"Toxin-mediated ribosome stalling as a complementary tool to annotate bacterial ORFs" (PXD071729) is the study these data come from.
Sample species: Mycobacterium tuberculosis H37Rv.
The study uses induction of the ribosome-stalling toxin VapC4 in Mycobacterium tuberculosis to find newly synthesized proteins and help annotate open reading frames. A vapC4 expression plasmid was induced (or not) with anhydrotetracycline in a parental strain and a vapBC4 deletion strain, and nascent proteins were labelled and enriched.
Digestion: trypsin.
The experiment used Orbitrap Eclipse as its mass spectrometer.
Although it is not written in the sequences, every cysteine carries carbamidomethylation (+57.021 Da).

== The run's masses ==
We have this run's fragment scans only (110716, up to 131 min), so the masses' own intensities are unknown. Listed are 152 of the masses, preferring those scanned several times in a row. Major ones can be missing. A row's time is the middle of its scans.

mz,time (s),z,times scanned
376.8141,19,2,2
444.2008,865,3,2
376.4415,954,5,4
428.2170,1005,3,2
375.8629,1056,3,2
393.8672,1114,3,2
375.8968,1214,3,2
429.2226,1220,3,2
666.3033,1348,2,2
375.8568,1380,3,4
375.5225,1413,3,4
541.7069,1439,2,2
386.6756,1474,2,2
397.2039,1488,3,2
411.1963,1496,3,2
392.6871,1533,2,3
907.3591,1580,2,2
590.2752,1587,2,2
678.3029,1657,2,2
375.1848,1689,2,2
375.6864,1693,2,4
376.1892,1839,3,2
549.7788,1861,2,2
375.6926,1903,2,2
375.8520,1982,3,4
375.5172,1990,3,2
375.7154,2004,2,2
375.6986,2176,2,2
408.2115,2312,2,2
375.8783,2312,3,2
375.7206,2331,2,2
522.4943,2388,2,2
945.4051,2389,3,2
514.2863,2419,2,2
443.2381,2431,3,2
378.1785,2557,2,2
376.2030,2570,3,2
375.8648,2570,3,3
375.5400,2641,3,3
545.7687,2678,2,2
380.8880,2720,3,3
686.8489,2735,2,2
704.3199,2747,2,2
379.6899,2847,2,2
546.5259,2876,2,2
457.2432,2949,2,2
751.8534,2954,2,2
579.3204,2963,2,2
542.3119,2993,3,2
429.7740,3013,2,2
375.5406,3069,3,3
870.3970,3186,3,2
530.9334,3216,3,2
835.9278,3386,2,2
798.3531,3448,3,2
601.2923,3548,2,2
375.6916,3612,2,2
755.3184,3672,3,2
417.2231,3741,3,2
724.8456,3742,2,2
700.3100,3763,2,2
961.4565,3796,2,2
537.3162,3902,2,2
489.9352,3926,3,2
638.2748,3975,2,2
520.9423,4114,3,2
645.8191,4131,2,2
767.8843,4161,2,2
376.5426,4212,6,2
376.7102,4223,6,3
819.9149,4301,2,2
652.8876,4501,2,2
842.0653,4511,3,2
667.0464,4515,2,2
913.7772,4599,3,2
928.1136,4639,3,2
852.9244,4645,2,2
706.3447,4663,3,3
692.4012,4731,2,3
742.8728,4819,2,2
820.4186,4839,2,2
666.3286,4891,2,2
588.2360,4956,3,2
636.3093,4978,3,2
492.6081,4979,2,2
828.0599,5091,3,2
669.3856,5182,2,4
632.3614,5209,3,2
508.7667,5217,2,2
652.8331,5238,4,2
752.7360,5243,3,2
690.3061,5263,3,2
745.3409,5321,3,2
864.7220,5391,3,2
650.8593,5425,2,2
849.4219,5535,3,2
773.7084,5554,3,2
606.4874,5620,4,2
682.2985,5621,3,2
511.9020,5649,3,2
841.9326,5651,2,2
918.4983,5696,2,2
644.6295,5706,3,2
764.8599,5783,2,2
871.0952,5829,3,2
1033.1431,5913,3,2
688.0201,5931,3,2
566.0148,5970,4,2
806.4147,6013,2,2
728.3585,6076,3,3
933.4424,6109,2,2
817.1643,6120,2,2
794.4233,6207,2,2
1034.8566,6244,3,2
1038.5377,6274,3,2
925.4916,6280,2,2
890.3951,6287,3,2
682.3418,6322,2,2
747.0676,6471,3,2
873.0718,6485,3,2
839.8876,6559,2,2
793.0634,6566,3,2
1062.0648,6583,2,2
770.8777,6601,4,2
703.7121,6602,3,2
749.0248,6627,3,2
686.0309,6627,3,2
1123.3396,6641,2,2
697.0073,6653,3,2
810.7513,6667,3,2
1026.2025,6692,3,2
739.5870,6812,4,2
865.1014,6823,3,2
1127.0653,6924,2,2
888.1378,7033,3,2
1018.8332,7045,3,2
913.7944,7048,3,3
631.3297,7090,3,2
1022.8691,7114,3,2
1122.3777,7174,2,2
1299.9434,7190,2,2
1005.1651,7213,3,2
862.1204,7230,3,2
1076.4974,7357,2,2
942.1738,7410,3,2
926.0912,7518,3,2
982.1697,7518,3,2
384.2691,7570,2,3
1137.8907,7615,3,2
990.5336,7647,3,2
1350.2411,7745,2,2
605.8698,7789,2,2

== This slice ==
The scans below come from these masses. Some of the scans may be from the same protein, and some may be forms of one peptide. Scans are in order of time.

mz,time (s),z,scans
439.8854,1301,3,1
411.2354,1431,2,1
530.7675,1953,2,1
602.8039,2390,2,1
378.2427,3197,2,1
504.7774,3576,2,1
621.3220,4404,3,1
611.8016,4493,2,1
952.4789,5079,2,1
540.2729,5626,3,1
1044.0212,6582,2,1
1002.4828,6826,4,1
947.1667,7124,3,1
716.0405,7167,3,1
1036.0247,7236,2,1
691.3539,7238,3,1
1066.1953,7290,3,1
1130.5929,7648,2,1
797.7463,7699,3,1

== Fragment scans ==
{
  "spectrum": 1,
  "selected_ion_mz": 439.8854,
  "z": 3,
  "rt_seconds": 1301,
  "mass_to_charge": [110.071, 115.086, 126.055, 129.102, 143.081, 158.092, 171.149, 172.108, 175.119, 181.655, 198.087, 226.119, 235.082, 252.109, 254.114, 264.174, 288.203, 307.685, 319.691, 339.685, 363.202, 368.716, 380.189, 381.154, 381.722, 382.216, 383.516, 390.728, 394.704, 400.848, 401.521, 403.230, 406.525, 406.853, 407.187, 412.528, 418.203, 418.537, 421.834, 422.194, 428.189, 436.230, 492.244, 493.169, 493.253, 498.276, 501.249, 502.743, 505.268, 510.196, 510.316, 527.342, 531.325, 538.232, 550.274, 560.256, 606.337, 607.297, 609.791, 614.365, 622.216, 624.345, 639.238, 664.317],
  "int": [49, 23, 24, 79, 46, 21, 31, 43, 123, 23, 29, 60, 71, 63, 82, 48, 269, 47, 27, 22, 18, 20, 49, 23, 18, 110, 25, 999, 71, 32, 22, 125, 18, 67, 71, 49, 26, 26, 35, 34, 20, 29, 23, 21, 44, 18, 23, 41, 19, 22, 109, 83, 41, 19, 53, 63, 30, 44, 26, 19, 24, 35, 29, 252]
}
Matches:
#1 VVDTDGSEPSRR	good, 90%
Protein: Methyltransferase domain-containing protein (Rv3120, O05796)
Annotated peaks: 175.119 = y1 | 394.704 = y7++ | 502.743 = y9++ | 560.256 = y10++ | 609.791 = y11++ | 158.092 = y1-NH3 | 498.276 = y4-NH3 | 171.149 = a2
Looks chimeric with: NHEEEM(ox)KDLR (3+, m/z 439.54): 252.109 = b2 | 288.203 = y2 | 381.154 = b3 | 403.230 = y3 | 510.196 = b4 | 531.325 = y4 | 639.238 = b5

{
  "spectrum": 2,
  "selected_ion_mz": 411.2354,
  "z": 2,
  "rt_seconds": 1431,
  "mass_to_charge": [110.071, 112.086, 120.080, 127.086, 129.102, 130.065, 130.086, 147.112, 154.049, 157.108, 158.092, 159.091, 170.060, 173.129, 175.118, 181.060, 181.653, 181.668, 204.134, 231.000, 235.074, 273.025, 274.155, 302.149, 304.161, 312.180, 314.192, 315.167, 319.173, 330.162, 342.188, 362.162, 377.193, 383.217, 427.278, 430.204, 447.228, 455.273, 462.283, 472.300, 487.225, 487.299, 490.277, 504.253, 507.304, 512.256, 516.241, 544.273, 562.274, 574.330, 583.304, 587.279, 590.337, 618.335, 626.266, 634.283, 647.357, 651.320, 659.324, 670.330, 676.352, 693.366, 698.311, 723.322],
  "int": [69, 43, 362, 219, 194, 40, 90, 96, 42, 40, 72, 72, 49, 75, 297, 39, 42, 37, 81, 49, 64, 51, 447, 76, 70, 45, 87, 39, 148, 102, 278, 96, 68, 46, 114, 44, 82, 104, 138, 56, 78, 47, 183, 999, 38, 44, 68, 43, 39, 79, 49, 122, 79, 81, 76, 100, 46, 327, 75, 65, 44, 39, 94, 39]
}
Matches:
#1 RYGIQGK	good, 90%
Protein: Conserved protein (Rv2061c, O86340)
Annotated peaks: 147.112 = y1 | 204.134 = y2 | 377.193 = b3 | 490.277 = b4 | 618.335 = b5 | 129.102 = y1-H2O | 130.086 = y1-NH3 | 315.167 = y3-NH3 | 462.283 = a4 | 590.337 = a5 | 112.086 = imm. R-NH3

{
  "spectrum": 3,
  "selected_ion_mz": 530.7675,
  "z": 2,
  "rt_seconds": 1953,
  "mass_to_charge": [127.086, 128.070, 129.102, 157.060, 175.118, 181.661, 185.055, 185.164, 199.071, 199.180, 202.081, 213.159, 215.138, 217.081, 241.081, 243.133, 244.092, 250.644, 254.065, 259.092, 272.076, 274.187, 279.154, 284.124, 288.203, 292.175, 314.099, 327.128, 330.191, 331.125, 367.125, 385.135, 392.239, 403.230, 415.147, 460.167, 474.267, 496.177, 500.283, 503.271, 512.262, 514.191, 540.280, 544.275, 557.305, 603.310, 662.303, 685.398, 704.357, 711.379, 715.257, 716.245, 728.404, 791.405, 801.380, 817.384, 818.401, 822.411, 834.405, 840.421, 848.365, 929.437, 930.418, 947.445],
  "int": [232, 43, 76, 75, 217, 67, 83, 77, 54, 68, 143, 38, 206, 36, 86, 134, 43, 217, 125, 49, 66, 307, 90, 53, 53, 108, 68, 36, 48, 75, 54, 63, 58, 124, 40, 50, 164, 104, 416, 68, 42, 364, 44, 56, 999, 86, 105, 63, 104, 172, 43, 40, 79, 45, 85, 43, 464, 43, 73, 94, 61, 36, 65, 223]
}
Matches:
#1 IENTEGIER	firm, 99%
Protein: Probable helicase HelZ (helZ, I6YCF3)
Annotated peaks: 175.118 = y1 | 474.267 = y4 | 603.310 = y5 | 704.357 = y6 | 818.401 = y7 | 947.445 = y8 | 243.133 = b2 | 801.380 = y7-NH3 | 929.437 = y8-H2O | 930.418 = y8-NH3 | 215.138 = a2

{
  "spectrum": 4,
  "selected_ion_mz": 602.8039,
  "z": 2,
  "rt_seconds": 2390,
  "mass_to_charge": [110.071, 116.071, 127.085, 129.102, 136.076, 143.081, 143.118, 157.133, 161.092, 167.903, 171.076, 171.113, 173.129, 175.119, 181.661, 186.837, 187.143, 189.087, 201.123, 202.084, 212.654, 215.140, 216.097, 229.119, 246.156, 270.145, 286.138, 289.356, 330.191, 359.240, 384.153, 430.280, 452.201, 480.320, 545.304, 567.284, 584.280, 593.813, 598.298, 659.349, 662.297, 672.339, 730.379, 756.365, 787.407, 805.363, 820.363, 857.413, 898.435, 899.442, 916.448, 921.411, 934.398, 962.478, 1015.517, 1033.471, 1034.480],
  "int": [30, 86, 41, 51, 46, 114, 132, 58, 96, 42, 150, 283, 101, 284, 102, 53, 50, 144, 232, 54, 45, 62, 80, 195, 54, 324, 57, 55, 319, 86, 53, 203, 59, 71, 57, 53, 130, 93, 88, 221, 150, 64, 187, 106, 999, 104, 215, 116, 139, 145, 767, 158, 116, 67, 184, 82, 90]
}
Matches:
#1 VALTGTPM(ox)ENR	good, 95%
Protein: Probable helicase HelZ (helZ, I6YCF3)
Annotated peaks: 175.119 = y1 | 662.297 = y5 | 820.363 = y7 | 921.411 = y8 | 171.113 = b2 | 787.407 = b8 | 916.448 = b9 | 598.298 = y5-CH4SO | 756.365 = y7-CH4SO | 857.413 = y8-CH4SO | 452.201 = y8-H2O++ | 898.435 = b9-H2O | 143.118 = a2 | 187.143 = internal LT-CO | 215.140 = internal LT | 899.442 = b9-H2O isotope
Looks chimeric with: STVEGANDALAR (2+, m/z 602.30): 189.087 = b2 | 246.156 = y2 | 359.240 = y3 | 430.280 = y4 | 545.304 = y5 | 659.349 = y6 | 1015.517 = y10

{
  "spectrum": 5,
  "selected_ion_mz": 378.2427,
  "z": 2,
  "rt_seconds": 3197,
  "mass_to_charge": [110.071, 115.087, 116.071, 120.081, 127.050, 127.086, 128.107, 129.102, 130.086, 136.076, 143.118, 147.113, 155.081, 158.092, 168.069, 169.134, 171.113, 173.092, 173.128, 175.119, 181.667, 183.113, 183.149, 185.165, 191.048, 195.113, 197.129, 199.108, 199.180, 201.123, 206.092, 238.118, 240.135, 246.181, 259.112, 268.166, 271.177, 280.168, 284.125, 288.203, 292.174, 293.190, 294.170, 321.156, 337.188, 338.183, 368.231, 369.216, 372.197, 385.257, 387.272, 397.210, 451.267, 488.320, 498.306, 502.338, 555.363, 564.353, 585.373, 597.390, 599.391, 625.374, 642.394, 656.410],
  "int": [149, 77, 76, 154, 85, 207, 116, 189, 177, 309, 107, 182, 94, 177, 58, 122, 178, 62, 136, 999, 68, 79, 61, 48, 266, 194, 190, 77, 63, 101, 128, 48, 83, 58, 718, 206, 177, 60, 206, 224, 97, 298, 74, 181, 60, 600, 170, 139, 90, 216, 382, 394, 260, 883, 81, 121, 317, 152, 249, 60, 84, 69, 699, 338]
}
Matches:
#1 LGPTVLR	fair, 80%
#2 IGPTVLR	speculative, 15%
Leucine and isoleucine cannot be told apart here.
Protein: Ribosomal RNA small subunit methyltransferase E (rsmE, P9WGX1)
Annotated peaks, assuming the first: 175.119 = y1 | 288.203 = y2 | 387.272 = y3 | 488.320 = y4 | 585.373 = y5 | 293.190 = y5++ | 642.394 = y6 | 171.113 = b2 | 268.166 = b3 | 369.216 = b4 | 158.092 = y1-NH3 | 271.177 = y2-NH3 | 625.374 = y6-NH3 | 143.118 = a2

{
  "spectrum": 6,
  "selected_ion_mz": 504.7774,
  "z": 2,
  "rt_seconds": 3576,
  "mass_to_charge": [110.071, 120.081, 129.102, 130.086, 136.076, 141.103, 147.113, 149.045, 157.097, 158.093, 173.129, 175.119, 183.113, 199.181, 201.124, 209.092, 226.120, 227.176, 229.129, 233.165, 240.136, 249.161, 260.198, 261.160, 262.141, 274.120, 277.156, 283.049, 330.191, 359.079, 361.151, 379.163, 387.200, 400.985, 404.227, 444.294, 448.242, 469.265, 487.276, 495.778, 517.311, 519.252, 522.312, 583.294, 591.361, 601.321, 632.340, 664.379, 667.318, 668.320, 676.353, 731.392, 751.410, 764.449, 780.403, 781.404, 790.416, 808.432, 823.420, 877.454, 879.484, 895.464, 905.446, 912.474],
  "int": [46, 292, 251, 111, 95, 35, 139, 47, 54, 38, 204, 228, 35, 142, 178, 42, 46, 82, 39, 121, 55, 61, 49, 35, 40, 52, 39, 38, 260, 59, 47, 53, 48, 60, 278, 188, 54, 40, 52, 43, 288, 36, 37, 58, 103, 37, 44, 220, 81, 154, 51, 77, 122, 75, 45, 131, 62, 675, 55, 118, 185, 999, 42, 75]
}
Matches:
#1 ISGSFISAAR	firm, 99%
Protein: Acyl-CoA:diacylglycerol acyltransferase (Rv0519c, O33364)
Annotated peaks: 175.119 = y1 | 404.227 = y4 | 517.311 = y5 | 664.379 = y6 | 751.410 = y7 | 808.432 = y8 | 895.464 = y9 | 201.124 = b2 | 158.093 = y1-NH3 | 229.129 = y2-NH3 | 387.200 = y4-NH3 | 790.416 = y8-H2O | 877.454 = y9-H2O | 183.113 = b2-H2O | 240.136 = b3-H2O | 173.129 = a2 | 495.778 = parent-H2O++ | 233.165 = internal FI-CO | 261.160 = internal FI | 379.163 = internal SGSF | 120.081 = imm. F

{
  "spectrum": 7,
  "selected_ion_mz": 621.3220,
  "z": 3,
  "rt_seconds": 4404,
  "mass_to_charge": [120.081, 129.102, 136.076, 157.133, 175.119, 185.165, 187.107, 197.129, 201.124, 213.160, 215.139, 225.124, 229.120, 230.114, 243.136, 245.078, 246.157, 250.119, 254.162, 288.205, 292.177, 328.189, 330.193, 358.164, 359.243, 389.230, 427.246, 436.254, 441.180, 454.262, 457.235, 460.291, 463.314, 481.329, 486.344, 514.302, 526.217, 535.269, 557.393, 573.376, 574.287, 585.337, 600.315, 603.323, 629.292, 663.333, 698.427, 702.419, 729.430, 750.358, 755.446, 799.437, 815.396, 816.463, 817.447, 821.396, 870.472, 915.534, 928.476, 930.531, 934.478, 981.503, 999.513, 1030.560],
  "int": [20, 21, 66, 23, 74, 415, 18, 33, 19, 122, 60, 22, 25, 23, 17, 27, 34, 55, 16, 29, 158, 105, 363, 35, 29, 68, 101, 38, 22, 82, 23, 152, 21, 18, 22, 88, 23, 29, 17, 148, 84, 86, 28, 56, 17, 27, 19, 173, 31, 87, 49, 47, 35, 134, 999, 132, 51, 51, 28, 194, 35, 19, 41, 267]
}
Matches:
#1 TQTTQSPALIASQSSWR	good, 90%
Protein: Conserved protein (Rv0760c, I6WZD7)
Annotated peaks: 175.119 = y1 | 535.269 = y4 | 663.333 = y5 | 750.358 = y6 | 821.396 = y7 | 934.478 = y8 | 230.114 = b2 | 815.396 = b8 | 928.476 = b9 | 629.292 = b6-H2O
Looks chimeric with: LVDVSQDVIVR (2+, m/z 621.86): 213.160 = b2 | 328.189 = b3 | 486.344 = y4 | 729.430 = y6 | 816.463 = y7 | 915.534 = y8 | 1030.560 = y9

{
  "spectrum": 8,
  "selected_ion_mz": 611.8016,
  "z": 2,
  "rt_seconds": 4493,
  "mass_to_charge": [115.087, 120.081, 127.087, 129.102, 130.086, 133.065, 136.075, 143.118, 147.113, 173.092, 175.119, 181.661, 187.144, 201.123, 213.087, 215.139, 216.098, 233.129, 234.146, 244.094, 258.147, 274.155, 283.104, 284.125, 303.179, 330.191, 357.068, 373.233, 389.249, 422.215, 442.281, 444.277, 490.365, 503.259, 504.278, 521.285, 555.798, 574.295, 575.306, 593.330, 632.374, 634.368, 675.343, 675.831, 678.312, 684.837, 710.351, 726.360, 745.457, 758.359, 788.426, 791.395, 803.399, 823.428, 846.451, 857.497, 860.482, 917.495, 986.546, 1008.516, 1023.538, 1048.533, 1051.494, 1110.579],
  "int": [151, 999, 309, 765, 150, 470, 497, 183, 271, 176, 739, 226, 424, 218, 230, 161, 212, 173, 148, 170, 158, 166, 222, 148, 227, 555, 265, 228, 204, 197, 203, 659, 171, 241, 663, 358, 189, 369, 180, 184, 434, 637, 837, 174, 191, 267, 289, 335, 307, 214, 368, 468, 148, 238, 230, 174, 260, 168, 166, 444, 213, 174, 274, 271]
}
Matches:
#1 GIM(ox)TPMADLTR with an M+1 precursor	tentative, 60%
#2 GIMTPM(ox)ADLTR with an M+1 precursor	speculative, 10%
Same sequence; the site is what is uncertain.
Protein: Acyl-CoA:diacylglycerol acyltransferase (Rv0519c, O33364), if the peptide is right
Annotated peaks, assuming the first: 175.119 = y1 | 389.249 = y3 | 504.278 = y4 | 575.306 = y5 | 803.399 = y7 | 1051.494 = y9 | 143.118 = a2

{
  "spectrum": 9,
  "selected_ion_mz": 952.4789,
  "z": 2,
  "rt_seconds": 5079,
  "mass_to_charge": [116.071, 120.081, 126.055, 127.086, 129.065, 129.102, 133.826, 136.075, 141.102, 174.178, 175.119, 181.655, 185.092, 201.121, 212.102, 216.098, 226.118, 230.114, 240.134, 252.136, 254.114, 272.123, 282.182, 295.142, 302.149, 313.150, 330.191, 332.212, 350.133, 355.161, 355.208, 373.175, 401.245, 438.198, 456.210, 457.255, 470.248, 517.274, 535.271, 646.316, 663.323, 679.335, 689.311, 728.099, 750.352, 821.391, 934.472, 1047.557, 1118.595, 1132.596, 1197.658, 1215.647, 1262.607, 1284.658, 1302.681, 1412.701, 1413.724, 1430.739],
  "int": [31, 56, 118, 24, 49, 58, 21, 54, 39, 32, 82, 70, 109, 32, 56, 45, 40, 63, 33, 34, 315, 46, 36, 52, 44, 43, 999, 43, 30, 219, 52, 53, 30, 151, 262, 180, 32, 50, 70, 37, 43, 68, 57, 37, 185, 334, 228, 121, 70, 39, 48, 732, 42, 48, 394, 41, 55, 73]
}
Compared with scan 7, this peptide measures about 42.00 Da heavier. The peaks in common include that scan's y1, y5, y6, y7 and y8.
Matches:
#1 (ac)-TQTTQSPALIASQSSWR	firm, 99%
Protein: Conserved protein (Rv0760c, I6WZD7)
Annotated peaks: 175.119 = y1 | 663.323 = y5 | 750.352 = y6 | 821.391 = y7 | 934.472 = y8 | 1047.557 = y9 | 1118.595 = y10 | 1215.647 = y11 | 1302.681 = y12 | 1430.739 = y13 | 272.123 = b2 | 373.175 = b3 | 689.311 = b6 | 1413.724 = y13-NH3 | 254.114 = b2-H2O | 355.161 = b3-H2O | 456.210 = b4-H2O | 116.071 = a1 | 185.092 = internal SP | 212.102 = internal QT-H2O | 216.098 = internal QS | 230.114 = internal QT | 282.182 = internal PAL | 295.142 = internal QSP-H2O | 313.150 = internal QSP

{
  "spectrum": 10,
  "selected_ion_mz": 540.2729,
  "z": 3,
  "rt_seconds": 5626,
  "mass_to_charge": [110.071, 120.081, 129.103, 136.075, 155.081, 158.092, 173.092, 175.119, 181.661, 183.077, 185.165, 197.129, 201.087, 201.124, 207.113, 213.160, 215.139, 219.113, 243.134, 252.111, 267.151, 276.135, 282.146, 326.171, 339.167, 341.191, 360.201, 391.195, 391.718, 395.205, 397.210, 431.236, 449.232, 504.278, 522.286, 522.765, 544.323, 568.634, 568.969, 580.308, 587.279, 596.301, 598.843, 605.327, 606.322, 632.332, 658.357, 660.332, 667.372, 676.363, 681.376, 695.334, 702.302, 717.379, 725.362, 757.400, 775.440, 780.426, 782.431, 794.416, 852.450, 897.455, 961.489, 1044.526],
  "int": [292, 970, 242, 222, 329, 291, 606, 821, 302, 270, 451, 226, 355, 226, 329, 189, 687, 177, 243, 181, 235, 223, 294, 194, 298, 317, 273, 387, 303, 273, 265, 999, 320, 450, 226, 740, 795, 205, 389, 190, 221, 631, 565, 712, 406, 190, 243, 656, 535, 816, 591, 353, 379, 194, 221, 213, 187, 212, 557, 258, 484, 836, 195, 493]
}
Matches:
#1 EAVGAFFDTHIAANR	firm, 99%
Protein: Conserved protein (Rv0760c, I6WZD7)
Annotated peaks: 175.119 = y1 | 360.201 = y3 | 431.236 = y4 | 544.323 = y5 | 681.376 = y6 | 341.191 = y6++ | 782.431 = y7 | 391.718 = y7++ | 897.455 = y8 | 449.232 = y8++ | 1044.526 = y9 | 522.765 = y9++ | 596.301 = y10++ | 660.332 = y12++ | 201.087 = b2 | 158.092 = y1-NH3 | 183.077 = b2-H2O | 282.146 = b3-H2O | 339.167 = b4-H2O | 173.092 = a2 | 219.113 = internal AF | 276.135 = internal GAF | 110.071 = imm. H | 120.081 = imm. F

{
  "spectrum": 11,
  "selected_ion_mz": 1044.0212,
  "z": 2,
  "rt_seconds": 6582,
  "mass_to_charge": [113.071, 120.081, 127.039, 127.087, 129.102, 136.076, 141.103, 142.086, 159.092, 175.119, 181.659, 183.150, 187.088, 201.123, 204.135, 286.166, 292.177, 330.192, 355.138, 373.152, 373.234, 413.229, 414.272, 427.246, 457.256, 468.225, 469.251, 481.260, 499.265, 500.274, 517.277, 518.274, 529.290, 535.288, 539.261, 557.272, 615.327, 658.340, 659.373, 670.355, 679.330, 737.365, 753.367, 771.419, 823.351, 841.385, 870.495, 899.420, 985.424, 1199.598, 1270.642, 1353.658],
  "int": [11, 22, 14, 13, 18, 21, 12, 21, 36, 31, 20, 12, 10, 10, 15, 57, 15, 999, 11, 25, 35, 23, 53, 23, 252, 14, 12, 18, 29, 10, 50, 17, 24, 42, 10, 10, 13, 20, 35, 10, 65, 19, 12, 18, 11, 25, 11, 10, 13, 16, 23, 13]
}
Matches:
#1 EGWLALM(ox)ADDVVIEDPIGK	good, 90%
Protein: Conserved protein (Rv0760c, I6WZD7)
Annotated peaks: 204.135 = y2 | 414.272 = y4 | 529.290 = y5 | 658.340 = y6 | 771.419 = y7 | 870.495 = y8 | 1199.598 = y11 | 1270.642 = y12 | 373.152 = b3 | 557.272 = b5 | 670.355 = b6 | 129.102 = y1-H2O | 355.138 = b3-H2O | 468.225 = b4-H2O | 539.261 = b5-H2O | 159.092 = imm. W

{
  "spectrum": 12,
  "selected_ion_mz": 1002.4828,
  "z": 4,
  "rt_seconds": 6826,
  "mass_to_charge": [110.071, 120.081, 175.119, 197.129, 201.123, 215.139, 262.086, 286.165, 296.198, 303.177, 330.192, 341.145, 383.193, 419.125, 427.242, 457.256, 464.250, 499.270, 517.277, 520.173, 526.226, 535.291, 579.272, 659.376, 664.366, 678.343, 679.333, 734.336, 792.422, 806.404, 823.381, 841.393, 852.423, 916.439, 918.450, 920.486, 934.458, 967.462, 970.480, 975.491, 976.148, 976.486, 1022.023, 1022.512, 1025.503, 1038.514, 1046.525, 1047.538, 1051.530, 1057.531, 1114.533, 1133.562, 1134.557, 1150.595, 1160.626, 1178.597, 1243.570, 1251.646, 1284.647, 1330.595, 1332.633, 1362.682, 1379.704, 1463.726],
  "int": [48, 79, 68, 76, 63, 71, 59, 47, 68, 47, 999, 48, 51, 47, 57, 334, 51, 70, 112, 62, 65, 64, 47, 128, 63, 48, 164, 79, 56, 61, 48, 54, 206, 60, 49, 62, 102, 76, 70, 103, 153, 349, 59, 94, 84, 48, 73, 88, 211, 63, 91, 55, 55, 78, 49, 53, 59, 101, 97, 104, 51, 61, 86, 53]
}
Matches:
#1 LTVTCEETFPSSSPDEIAHILVLHSEFDGGFTSEVR	good, 90%
Protein: Conserved protein (Rv0760c, I6WZD7)
Annotated peaks: 175.119 = y1 | 852.423 = y8 | 967.462 = y9 | 1114.533 = y10 | 1243.570 = y11 | 1330.595 = y12 | 734.336 = y13++ | 1022.023 = y18++ | 1057.531 = y19++ | 1178.597 = y21++ | 1284.647 = y23++ | 1463.726 = y27++ | 976.148 = y27+++ | 215.139 = b2 | 1362.682 = y25-H2O++ | 197.129 = b2-H2O | 296.198 = b3-H2O | 419.125 = internal CEE | 520.173 = internal TCEE | 110.071 = imm. H | 120.081 = imm. F | 976.486 = y27+++ isotope

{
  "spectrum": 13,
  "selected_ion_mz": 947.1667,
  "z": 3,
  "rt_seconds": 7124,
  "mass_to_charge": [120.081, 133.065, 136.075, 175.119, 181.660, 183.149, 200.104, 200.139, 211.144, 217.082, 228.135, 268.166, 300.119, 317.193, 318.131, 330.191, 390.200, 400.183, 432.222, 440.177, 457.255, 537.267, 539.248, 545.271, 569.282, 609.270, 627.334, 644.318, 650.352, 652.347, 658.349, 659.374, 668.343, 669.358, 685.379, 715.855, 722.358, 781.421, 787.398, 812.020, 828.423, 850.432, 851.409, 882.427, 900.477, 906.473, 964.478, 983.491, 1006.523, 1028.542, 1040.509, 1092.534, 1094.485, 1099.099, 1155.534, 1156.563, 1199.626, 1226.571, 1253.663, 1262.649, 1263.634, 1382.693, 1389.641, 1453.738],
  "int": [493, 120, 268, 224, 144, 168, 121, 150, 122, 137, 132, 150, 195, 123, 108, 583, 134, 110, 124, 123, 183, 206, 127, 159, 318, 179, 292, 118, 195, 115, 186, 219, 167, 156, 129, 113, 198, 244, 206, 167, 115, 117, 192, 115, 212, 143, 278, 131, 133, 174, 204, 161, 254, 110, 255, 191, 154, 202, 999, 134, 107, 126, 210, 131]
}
Matches:
#1 TDTVNLALTVLSGTAEPEFVLVHDAAR	firm, 99%
Protein: 2-C-methyl-D-erythritol 4-phosphate cytidylyltransferase (ispD, P9WKG9)
Annotated peaks: 175.119 = y1 | 317.193 = y3 | 432.222 = y4 | 569.282 = y5 | 668.343 = y6 | 781.421 = y7 | 1253.663 = y11 | 627.334 = y11++ | 1382.693 = y12 | 1453.738 = y13 | 906.473 = y17++ | 1006.523 = y19++ | 217.082 = b2 | 318.131 = b3 | 644.318 = b6 | 300.119 = b3-H2O | 120.081 = imm. F

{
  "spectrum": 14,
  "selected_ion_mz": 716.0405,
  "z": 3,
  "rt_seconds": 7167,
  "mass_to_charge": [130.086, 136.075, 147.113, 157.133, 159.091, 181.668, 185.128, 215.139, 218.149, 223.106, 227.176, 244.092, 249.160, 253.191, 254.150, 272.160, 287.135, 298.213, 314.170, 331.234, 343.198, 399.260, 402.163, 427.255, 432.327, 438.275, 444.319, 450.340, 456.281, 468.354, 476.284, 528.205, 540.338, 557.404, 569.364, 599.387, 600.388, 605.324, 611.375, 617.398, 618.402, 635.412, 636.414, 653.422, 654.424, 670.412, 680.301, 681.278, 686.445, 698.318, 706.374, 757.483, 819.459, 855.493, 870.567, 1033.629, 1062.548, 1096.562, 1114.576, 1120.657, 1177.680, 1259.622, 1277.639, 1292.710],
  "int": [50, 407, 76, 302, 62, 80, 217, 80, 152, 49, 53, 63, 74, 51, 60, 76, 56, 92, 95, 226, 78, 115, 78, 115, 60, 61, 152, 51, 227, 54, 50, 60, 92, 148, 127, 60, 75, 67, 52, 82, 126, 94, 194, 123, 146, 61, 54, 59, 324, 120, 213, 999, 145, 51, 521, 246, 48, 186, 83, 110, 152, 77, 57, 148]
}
Matches:
#1 ALADLVVTDGEGWLTELSTR	good, 90%
Protein: Probable helicase HelZ (helZ, I6YCF3)
Annotated peaks: 476.284 = y4 | 605.324 = y5 | 706.374 = y6 | 819.459 = y7 | 1062.548 = y9 | 185.128 = b2 | 157.133 = a2 | 159.091 = imm. W
Looks chimeric with: ALITGITGQDGSYLAELLLAK (3+, m/z 716.40): 147.113 = y1 | 218.149 = y2 | 298.213 = b3 | 331.234 = y3 | 399.260 = b4 | 444.319 = y4 | 456.281 = b5 | 557.404 = y5 | 569.364 = b6 | 670.412 = b7 | 686.445 = y6 | 757.483 = y7 | 855.493 = b9 | 870.567 = y8 | 1033.629 = y9 | 1114.576 = b12 | 1120.657 = y10 | 1177.680 = y11 | 1277.639 = b13 | 1292.710 = y12

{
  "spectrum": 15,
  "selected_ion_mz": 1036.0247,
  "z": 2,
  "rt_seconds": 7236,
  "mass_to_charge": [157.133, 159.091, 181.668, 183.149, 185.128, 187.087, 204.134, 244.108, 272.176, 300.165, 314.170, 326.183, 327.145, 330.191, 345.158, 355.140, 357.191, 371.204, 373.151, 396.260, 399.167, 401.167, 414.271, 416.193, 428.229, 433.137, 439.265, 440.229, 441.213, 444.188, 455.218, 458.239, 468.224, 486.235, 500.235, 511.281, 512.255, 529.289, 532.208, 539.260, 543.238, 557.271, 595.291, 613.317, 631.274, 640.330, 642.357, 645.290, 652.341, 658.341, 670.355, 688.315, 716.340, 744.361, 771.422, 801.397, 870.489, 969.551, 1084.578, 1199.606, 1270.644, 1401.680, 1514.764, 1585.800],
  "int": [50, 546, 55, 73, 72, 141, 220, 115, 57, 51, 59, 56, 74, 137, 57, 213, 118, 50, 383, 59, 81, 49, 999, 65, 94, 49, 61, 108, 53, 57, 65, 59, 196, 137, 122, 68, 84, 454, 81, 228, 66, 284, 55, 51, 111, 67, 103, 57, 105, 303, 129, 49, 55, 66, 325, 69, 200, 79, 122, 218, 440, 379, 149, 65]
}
Compared with scan 11, this peptide measures about 15.99 Da lighter. Recurring here: that scan's y2, y4, y5, y6, y7, y8, y11 and y12.
Matches:
#1 EGWLALMADDVVIEDPIGK	firm, 99%
Protein: Conserved protein (Rv0760c, I6WZD7)
Annotated peaks: 204.134 = y2 | 414.271 = y4 | 529.289 = y5 | 658.341 = y6 | 771.422 = y7 | 870.489 = y8 | 969.551 = y9 | 1084.578 = y10 | 1199.606 = y11 | 1270.644 = y12 | 1401.680 = y13 | 1514.764 = y14 | 1585.800 = y15 | 373.151 = b3 | 486.235 = b4 | 557.271 = b5 | 670.355 = b6 | 801.397 = b7 | 396.260 = y4-H2O | 511.281 = y5-H2O | 640.330 = y6-H2O | 355.140 = b3-H2O | 468.224 = b4-H2O | 539.260 = b5-H2O | 652.341 = b6-H2O | 345.158 = a3 | 458.239 = a4 | 642.357 = a6 | 157.133 = internal LA-CO | 185.128 = internal LA | 244.108 = internal GW | 314.170 = internal DVV | 357.191 = internal GWL | 371.204 = internal WLA | 401.167 = internal ADDV | 428.229 = internal GWLA | 433.137 = internal MADD | 159.091 = imm. W

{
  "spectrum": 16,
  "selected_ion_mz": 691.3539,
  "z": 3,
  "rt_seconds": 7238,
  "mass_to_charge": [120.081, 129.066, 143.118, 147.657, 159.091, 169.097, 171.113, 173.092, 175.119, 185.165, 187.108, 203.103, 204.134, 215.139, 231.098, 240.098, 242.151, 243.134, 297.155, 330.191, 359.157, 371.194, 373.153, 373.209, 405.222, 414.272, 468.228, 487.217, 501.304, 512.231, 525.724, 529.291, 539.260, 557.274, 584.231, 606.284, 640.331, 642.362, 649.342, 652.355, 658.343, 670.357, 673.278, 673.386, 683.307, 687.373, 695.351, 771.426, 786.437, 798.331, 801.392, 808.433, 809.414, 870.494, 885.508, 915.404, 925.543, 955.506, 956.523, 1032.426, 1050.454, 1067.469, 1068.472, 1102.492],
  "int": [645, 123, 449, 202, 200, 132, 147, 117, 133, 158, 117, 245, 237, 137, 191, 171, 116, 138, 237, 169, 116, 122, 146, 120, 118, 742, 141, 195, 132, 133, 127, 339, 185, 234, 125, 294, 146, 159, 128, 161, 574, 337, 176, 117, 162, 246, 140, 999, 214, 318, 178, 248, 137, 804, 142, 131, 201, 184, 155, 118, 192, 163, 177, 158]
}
Matches:
#1 EGWLALMADDVVIEDPIGK with an M+1 precursor	firm, 99%
Protein: Conserved protein (Rv0760c, I6WZD7)
Annotated peaks: 204.134 = y2 | 414.272 = y4 | 658.343 = y6 | 771.426 = y7 | 870.494 = y8 | 373.153 = b3 | 557.274 = b5 | 670.357 = b6 | 801.392 = b7 | 1102.492 = b10 | 187.108 = y2-NH3 | 640.331 = y6-H2O | 468.228 = b4-H2O | 539.260 = b5-H2O | 652.355 = b6-H2O | 642.362 = a6 | 143.118 = internal IG-CO | 171.113 = internal IG | 215.139 = internal IE-CO | 243.134 = internal IE | 159.091 = imm. W

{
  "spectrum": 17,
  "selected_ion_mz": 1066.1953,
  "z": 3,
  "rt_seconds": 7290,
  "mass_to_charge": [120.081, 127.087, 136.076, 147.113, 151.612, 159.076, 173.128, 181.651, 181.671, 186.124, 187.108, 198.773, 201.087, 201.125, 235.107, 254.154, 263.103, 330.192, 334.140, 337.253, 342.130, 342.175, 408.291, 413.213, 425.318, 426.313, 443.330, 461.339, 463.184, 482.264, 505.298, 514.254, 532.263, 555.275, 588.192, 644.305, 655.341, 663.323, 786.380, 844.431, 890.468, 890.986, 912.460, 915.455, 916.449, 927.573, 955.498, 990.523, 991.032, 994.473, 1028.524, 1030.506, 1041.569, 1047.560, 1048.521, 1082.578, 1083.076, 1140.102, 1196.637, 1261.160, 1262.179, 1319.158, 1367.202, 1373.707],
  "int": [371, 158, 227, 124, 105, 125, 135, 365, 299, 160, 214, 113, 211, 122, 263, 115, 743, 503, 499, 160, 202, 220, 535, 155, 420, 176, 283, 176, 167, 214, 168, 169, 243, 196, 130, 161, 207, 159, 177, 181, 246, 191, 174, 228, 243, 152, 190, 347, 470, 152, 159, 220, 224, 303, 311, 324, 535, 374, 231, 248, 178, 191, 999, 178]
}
Matches:
#1 FDAEPDELDALAEALRPWDDVGIGTVGPAR with an M+1 precursor	good, 90%
Protein: Probable helicase HelZ (helZ, I6YCF3)
Annotated peaks: 1041.569 = y11 | 890.468 = y17++ | 990.523 = y19++ | 1082.578 = y21++ | 1140.102 = y22++ | 1196.637 = y23++ | 1261.160 = y24++ | 1367.202 = y26++ | 263.103 = b2 | 334.140 = b3 | 463.184 = b4 | 663.323 = y13-NH3++ | 235.107 = a2 | 342.130 = internal EPD | 120.081 = imm. F | 991.032 = y19++ isotope | 1083.076 = y21++ isotope

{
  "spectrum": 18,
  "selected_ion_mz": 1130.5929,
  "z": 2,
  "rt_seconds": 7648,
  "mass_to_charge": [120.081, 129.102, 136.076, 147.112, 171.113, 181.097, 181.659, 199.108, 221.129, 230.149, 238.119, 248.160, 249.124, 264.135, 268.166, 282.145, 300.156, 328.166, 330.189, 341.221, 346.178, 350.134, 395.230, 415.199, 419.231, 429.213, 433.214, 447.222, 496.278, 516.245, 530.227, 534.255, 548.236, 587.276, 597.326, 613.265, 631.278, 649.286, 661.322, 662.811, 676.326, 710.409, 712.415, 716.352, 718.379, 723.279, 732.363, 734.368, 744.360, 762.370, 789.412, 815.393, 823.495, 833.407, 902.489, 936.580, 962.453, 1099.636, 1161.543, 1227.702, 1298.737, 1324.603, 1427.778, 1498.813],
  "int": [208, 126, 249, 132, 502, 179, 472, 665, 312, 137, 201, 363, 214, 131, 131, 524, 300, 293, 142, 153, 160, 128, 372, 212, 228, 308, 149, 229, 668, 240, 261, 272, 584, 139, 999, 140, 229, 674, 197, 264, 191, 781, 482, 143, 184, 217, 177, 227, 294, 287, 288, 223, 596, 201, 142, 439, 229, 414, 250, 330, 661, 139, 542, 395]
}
Matches:
#1 TPTFSDLAEAQYLLLTTFTK	firm, 99%
Protein: Conserved protein (Rv2061c, O86340)
Annotated peaks: 147.112 = y1 | 248.160 = y2 | 395.230 = y3 | 496.278 = y4 | 597.326 = y5 | 710.409 = y6 | 823.495 = y7 | 936.580 = y8 | 1099.636 = y9 | 1227.702 = y10 | 1298.737 = y11 | 1427.778 = y12 | 1498.813 = y13 | 199.108 = b2 | 300.156 = b3 | 447.222 = b4 | 534.255 = b5 | 649.286 = b6 | 762.370 = b7 | 833.407 = b8 | 962.453 = b9 | 1161.543 = b11 | 1324.603 = b12 | 129.102 = y1-H2O | 230.149 = y2-H2O | 181.097 = b2-H2O | 282.145 = b3-H2O | 429.213 = b4-H2O | 516.245 = b5-H2O | 631.278 = b6-H2O | 744.360 = b7-H2O | 815.393 = b8-H2O | 171.113 = a2 | 419.231 = a4 | 734.368 = a7 | 221.129 = internal TF-CO | 249.124 = internal TF | 328.166 = internal PTF-H2O | 346.178 = internal PTF | 350.134 = internal FSD | 548.236 = internal PTFSD | 661.322 = internal PTFSDL | 120.081 = imm. F | 136.076 = imm. Y

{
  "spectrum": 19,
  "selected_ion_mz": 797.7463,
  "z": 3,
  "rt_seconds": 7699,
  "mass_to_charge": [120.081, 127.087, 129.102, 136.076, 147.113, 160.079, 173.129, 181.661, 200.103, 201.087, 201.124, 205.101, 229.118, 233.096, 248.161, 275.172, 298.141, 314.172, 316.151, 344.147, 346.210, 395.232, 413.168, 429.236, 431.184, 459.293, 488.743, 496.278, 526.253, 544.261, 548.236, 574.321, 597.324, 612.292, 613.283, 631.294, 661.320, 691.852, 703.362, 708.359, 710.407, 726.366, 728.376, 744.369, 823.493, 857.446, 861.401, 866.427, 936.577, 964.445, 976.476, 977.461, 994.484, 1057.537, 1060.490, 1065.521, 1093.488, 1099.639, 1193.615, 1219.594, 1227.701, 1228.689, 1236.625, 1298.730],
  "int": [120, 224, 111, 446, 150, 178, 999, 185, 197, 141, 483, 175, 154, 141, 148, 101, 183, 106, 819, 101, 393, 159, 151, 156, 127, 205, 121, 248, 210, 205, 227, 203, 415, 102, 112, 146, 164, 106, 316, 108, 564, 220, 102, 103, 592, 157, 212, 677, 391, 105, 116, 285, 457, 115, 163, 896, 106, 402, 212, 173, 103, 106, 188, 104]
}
Relative to scan 18, this peptide measures about 131.05 Da heavier. Recurring here: scan 18's y4, y5, y6, y7, y8, y9, y10 and y11. Shifted by that mass: that scan's b8 to 964.445 (b9 here), b9 to 1093.488 (b10 here).
Matches:
#1 MTPTFSDLAEAQYLLLTTFTK	firm, 99%
Protein: Conserved protein (Rv2061c, O86340)
Annotated peaks: 147.113 = y1 | 248.161 = y2 | 395.232 = y3 | 496.278 = y4 | 597.324 = y5 | 710.407 = y6 | 823.493 = y7 | 936.577 = y8 | 1099.639 = y9 | 1227.701 = y10 | 1298.730 = y11 | 233.096 = b2 | 964.445 = b9 | 1093.488 = b10 | 129.102 = y1-H2O | 205.101 = a2 | 298.141 = internal SDL-H2O | 314.172 = internal LAE | 316.151 = internal SDL | 548.236 = internal PTFSD | 661.320 = internal PTFSDL | 120.081 = imm. F | 136.076 = imm. Y

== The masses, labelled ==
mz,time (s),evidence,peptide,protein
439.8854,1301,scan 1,VVDTDGSEPSRR,Methyltransferase domain-containing protein (O05796)
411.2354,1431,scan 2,RYGIQGK,Conserved protein (O86340)
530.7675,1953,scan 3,IENTEGIER,helZ
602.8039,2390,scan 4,VALTGTPM(ox)ENR,helZ
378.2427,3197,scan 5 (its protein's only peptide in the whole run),LGPTVLR (I or L uncertain),rsmE (rests on one peptide)
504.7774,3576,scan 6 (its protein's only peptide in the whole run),ISGSFISAAR,Acyl-CoA:diacylglycerol acyltransferase (O33364) (rests on one peptide)
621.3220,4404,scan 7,TQTTQSPALIASQSSWR,Conserved protein (I6WZD7)
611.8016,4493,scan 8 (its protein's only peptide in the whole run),GIM(ox)TPMADLTR with an M+1 precursor (uncertain),"Acyl-CoA:diacylglycerol acyltransferase (O33364), if the peptide is right (rests on one peptide)"
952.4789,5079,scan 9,(ac)-TQTTQSPALIASQSSWR,Conserved protein (I6WZD7)
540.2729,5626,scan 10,EAVGAFFDTHIAANR,Conserved protein (I6WZD7)
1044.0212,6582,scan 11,EGWLALM(ox)ADDVVIEDPIGK,Conserved protein (I6WZD7)
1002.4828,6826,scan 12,LTVTCEETFPSSSPDEIAHILVLHSEFDGGFTSEVR,Conserved protein (I6WZD7)
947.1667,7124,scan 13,TDTVNLALTVLSGTAEPEFVLVHDAAR,ispD
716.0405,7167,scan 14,ALADLVVTDGEGWLTELSTR,helZ
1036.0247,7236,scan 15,EGWLALMADDVVIEDPIGK,Conserved protein (I6WZD7)
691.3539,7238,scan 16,EGWLALMADDVVIEDPIGK with an M+1 precursor,Conserved protein (I6WZD7)
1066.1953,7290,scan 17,FDAEPDELDALAEALRPWDDVGIGTVGPAR with an M+1 precursor,helZ
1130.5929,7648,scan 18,TPTFSDLAEAQYLLLTTFTK,Conserved protein (O86340)
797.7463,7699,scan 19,MTPTFSDLAEAQYLLLTTFTK,Conserved protein (O86340)

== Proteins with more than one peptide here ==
- Scans 2, 18 and 19: 3 peptides of Conserved protein (Rv2061c, O86340). These scans cover residues 1-21 and 100-106 of its 134 residues.
- Scans 3, 4, 14 and 17: 4 peptides of Probable helicase HelZ (helZ, I6YCF3). These scans cover residues 241-270, 687-697, 792-800 and 979-998 of its 1013 residues.
- Scans 7, 9, 10, 11, 12, 15 and 16: 4 peptides of Conserved protein (Rv0760c, I6WZD7). These scans cover residues 2-18, 26-44 and 58-108 of its 139 residues.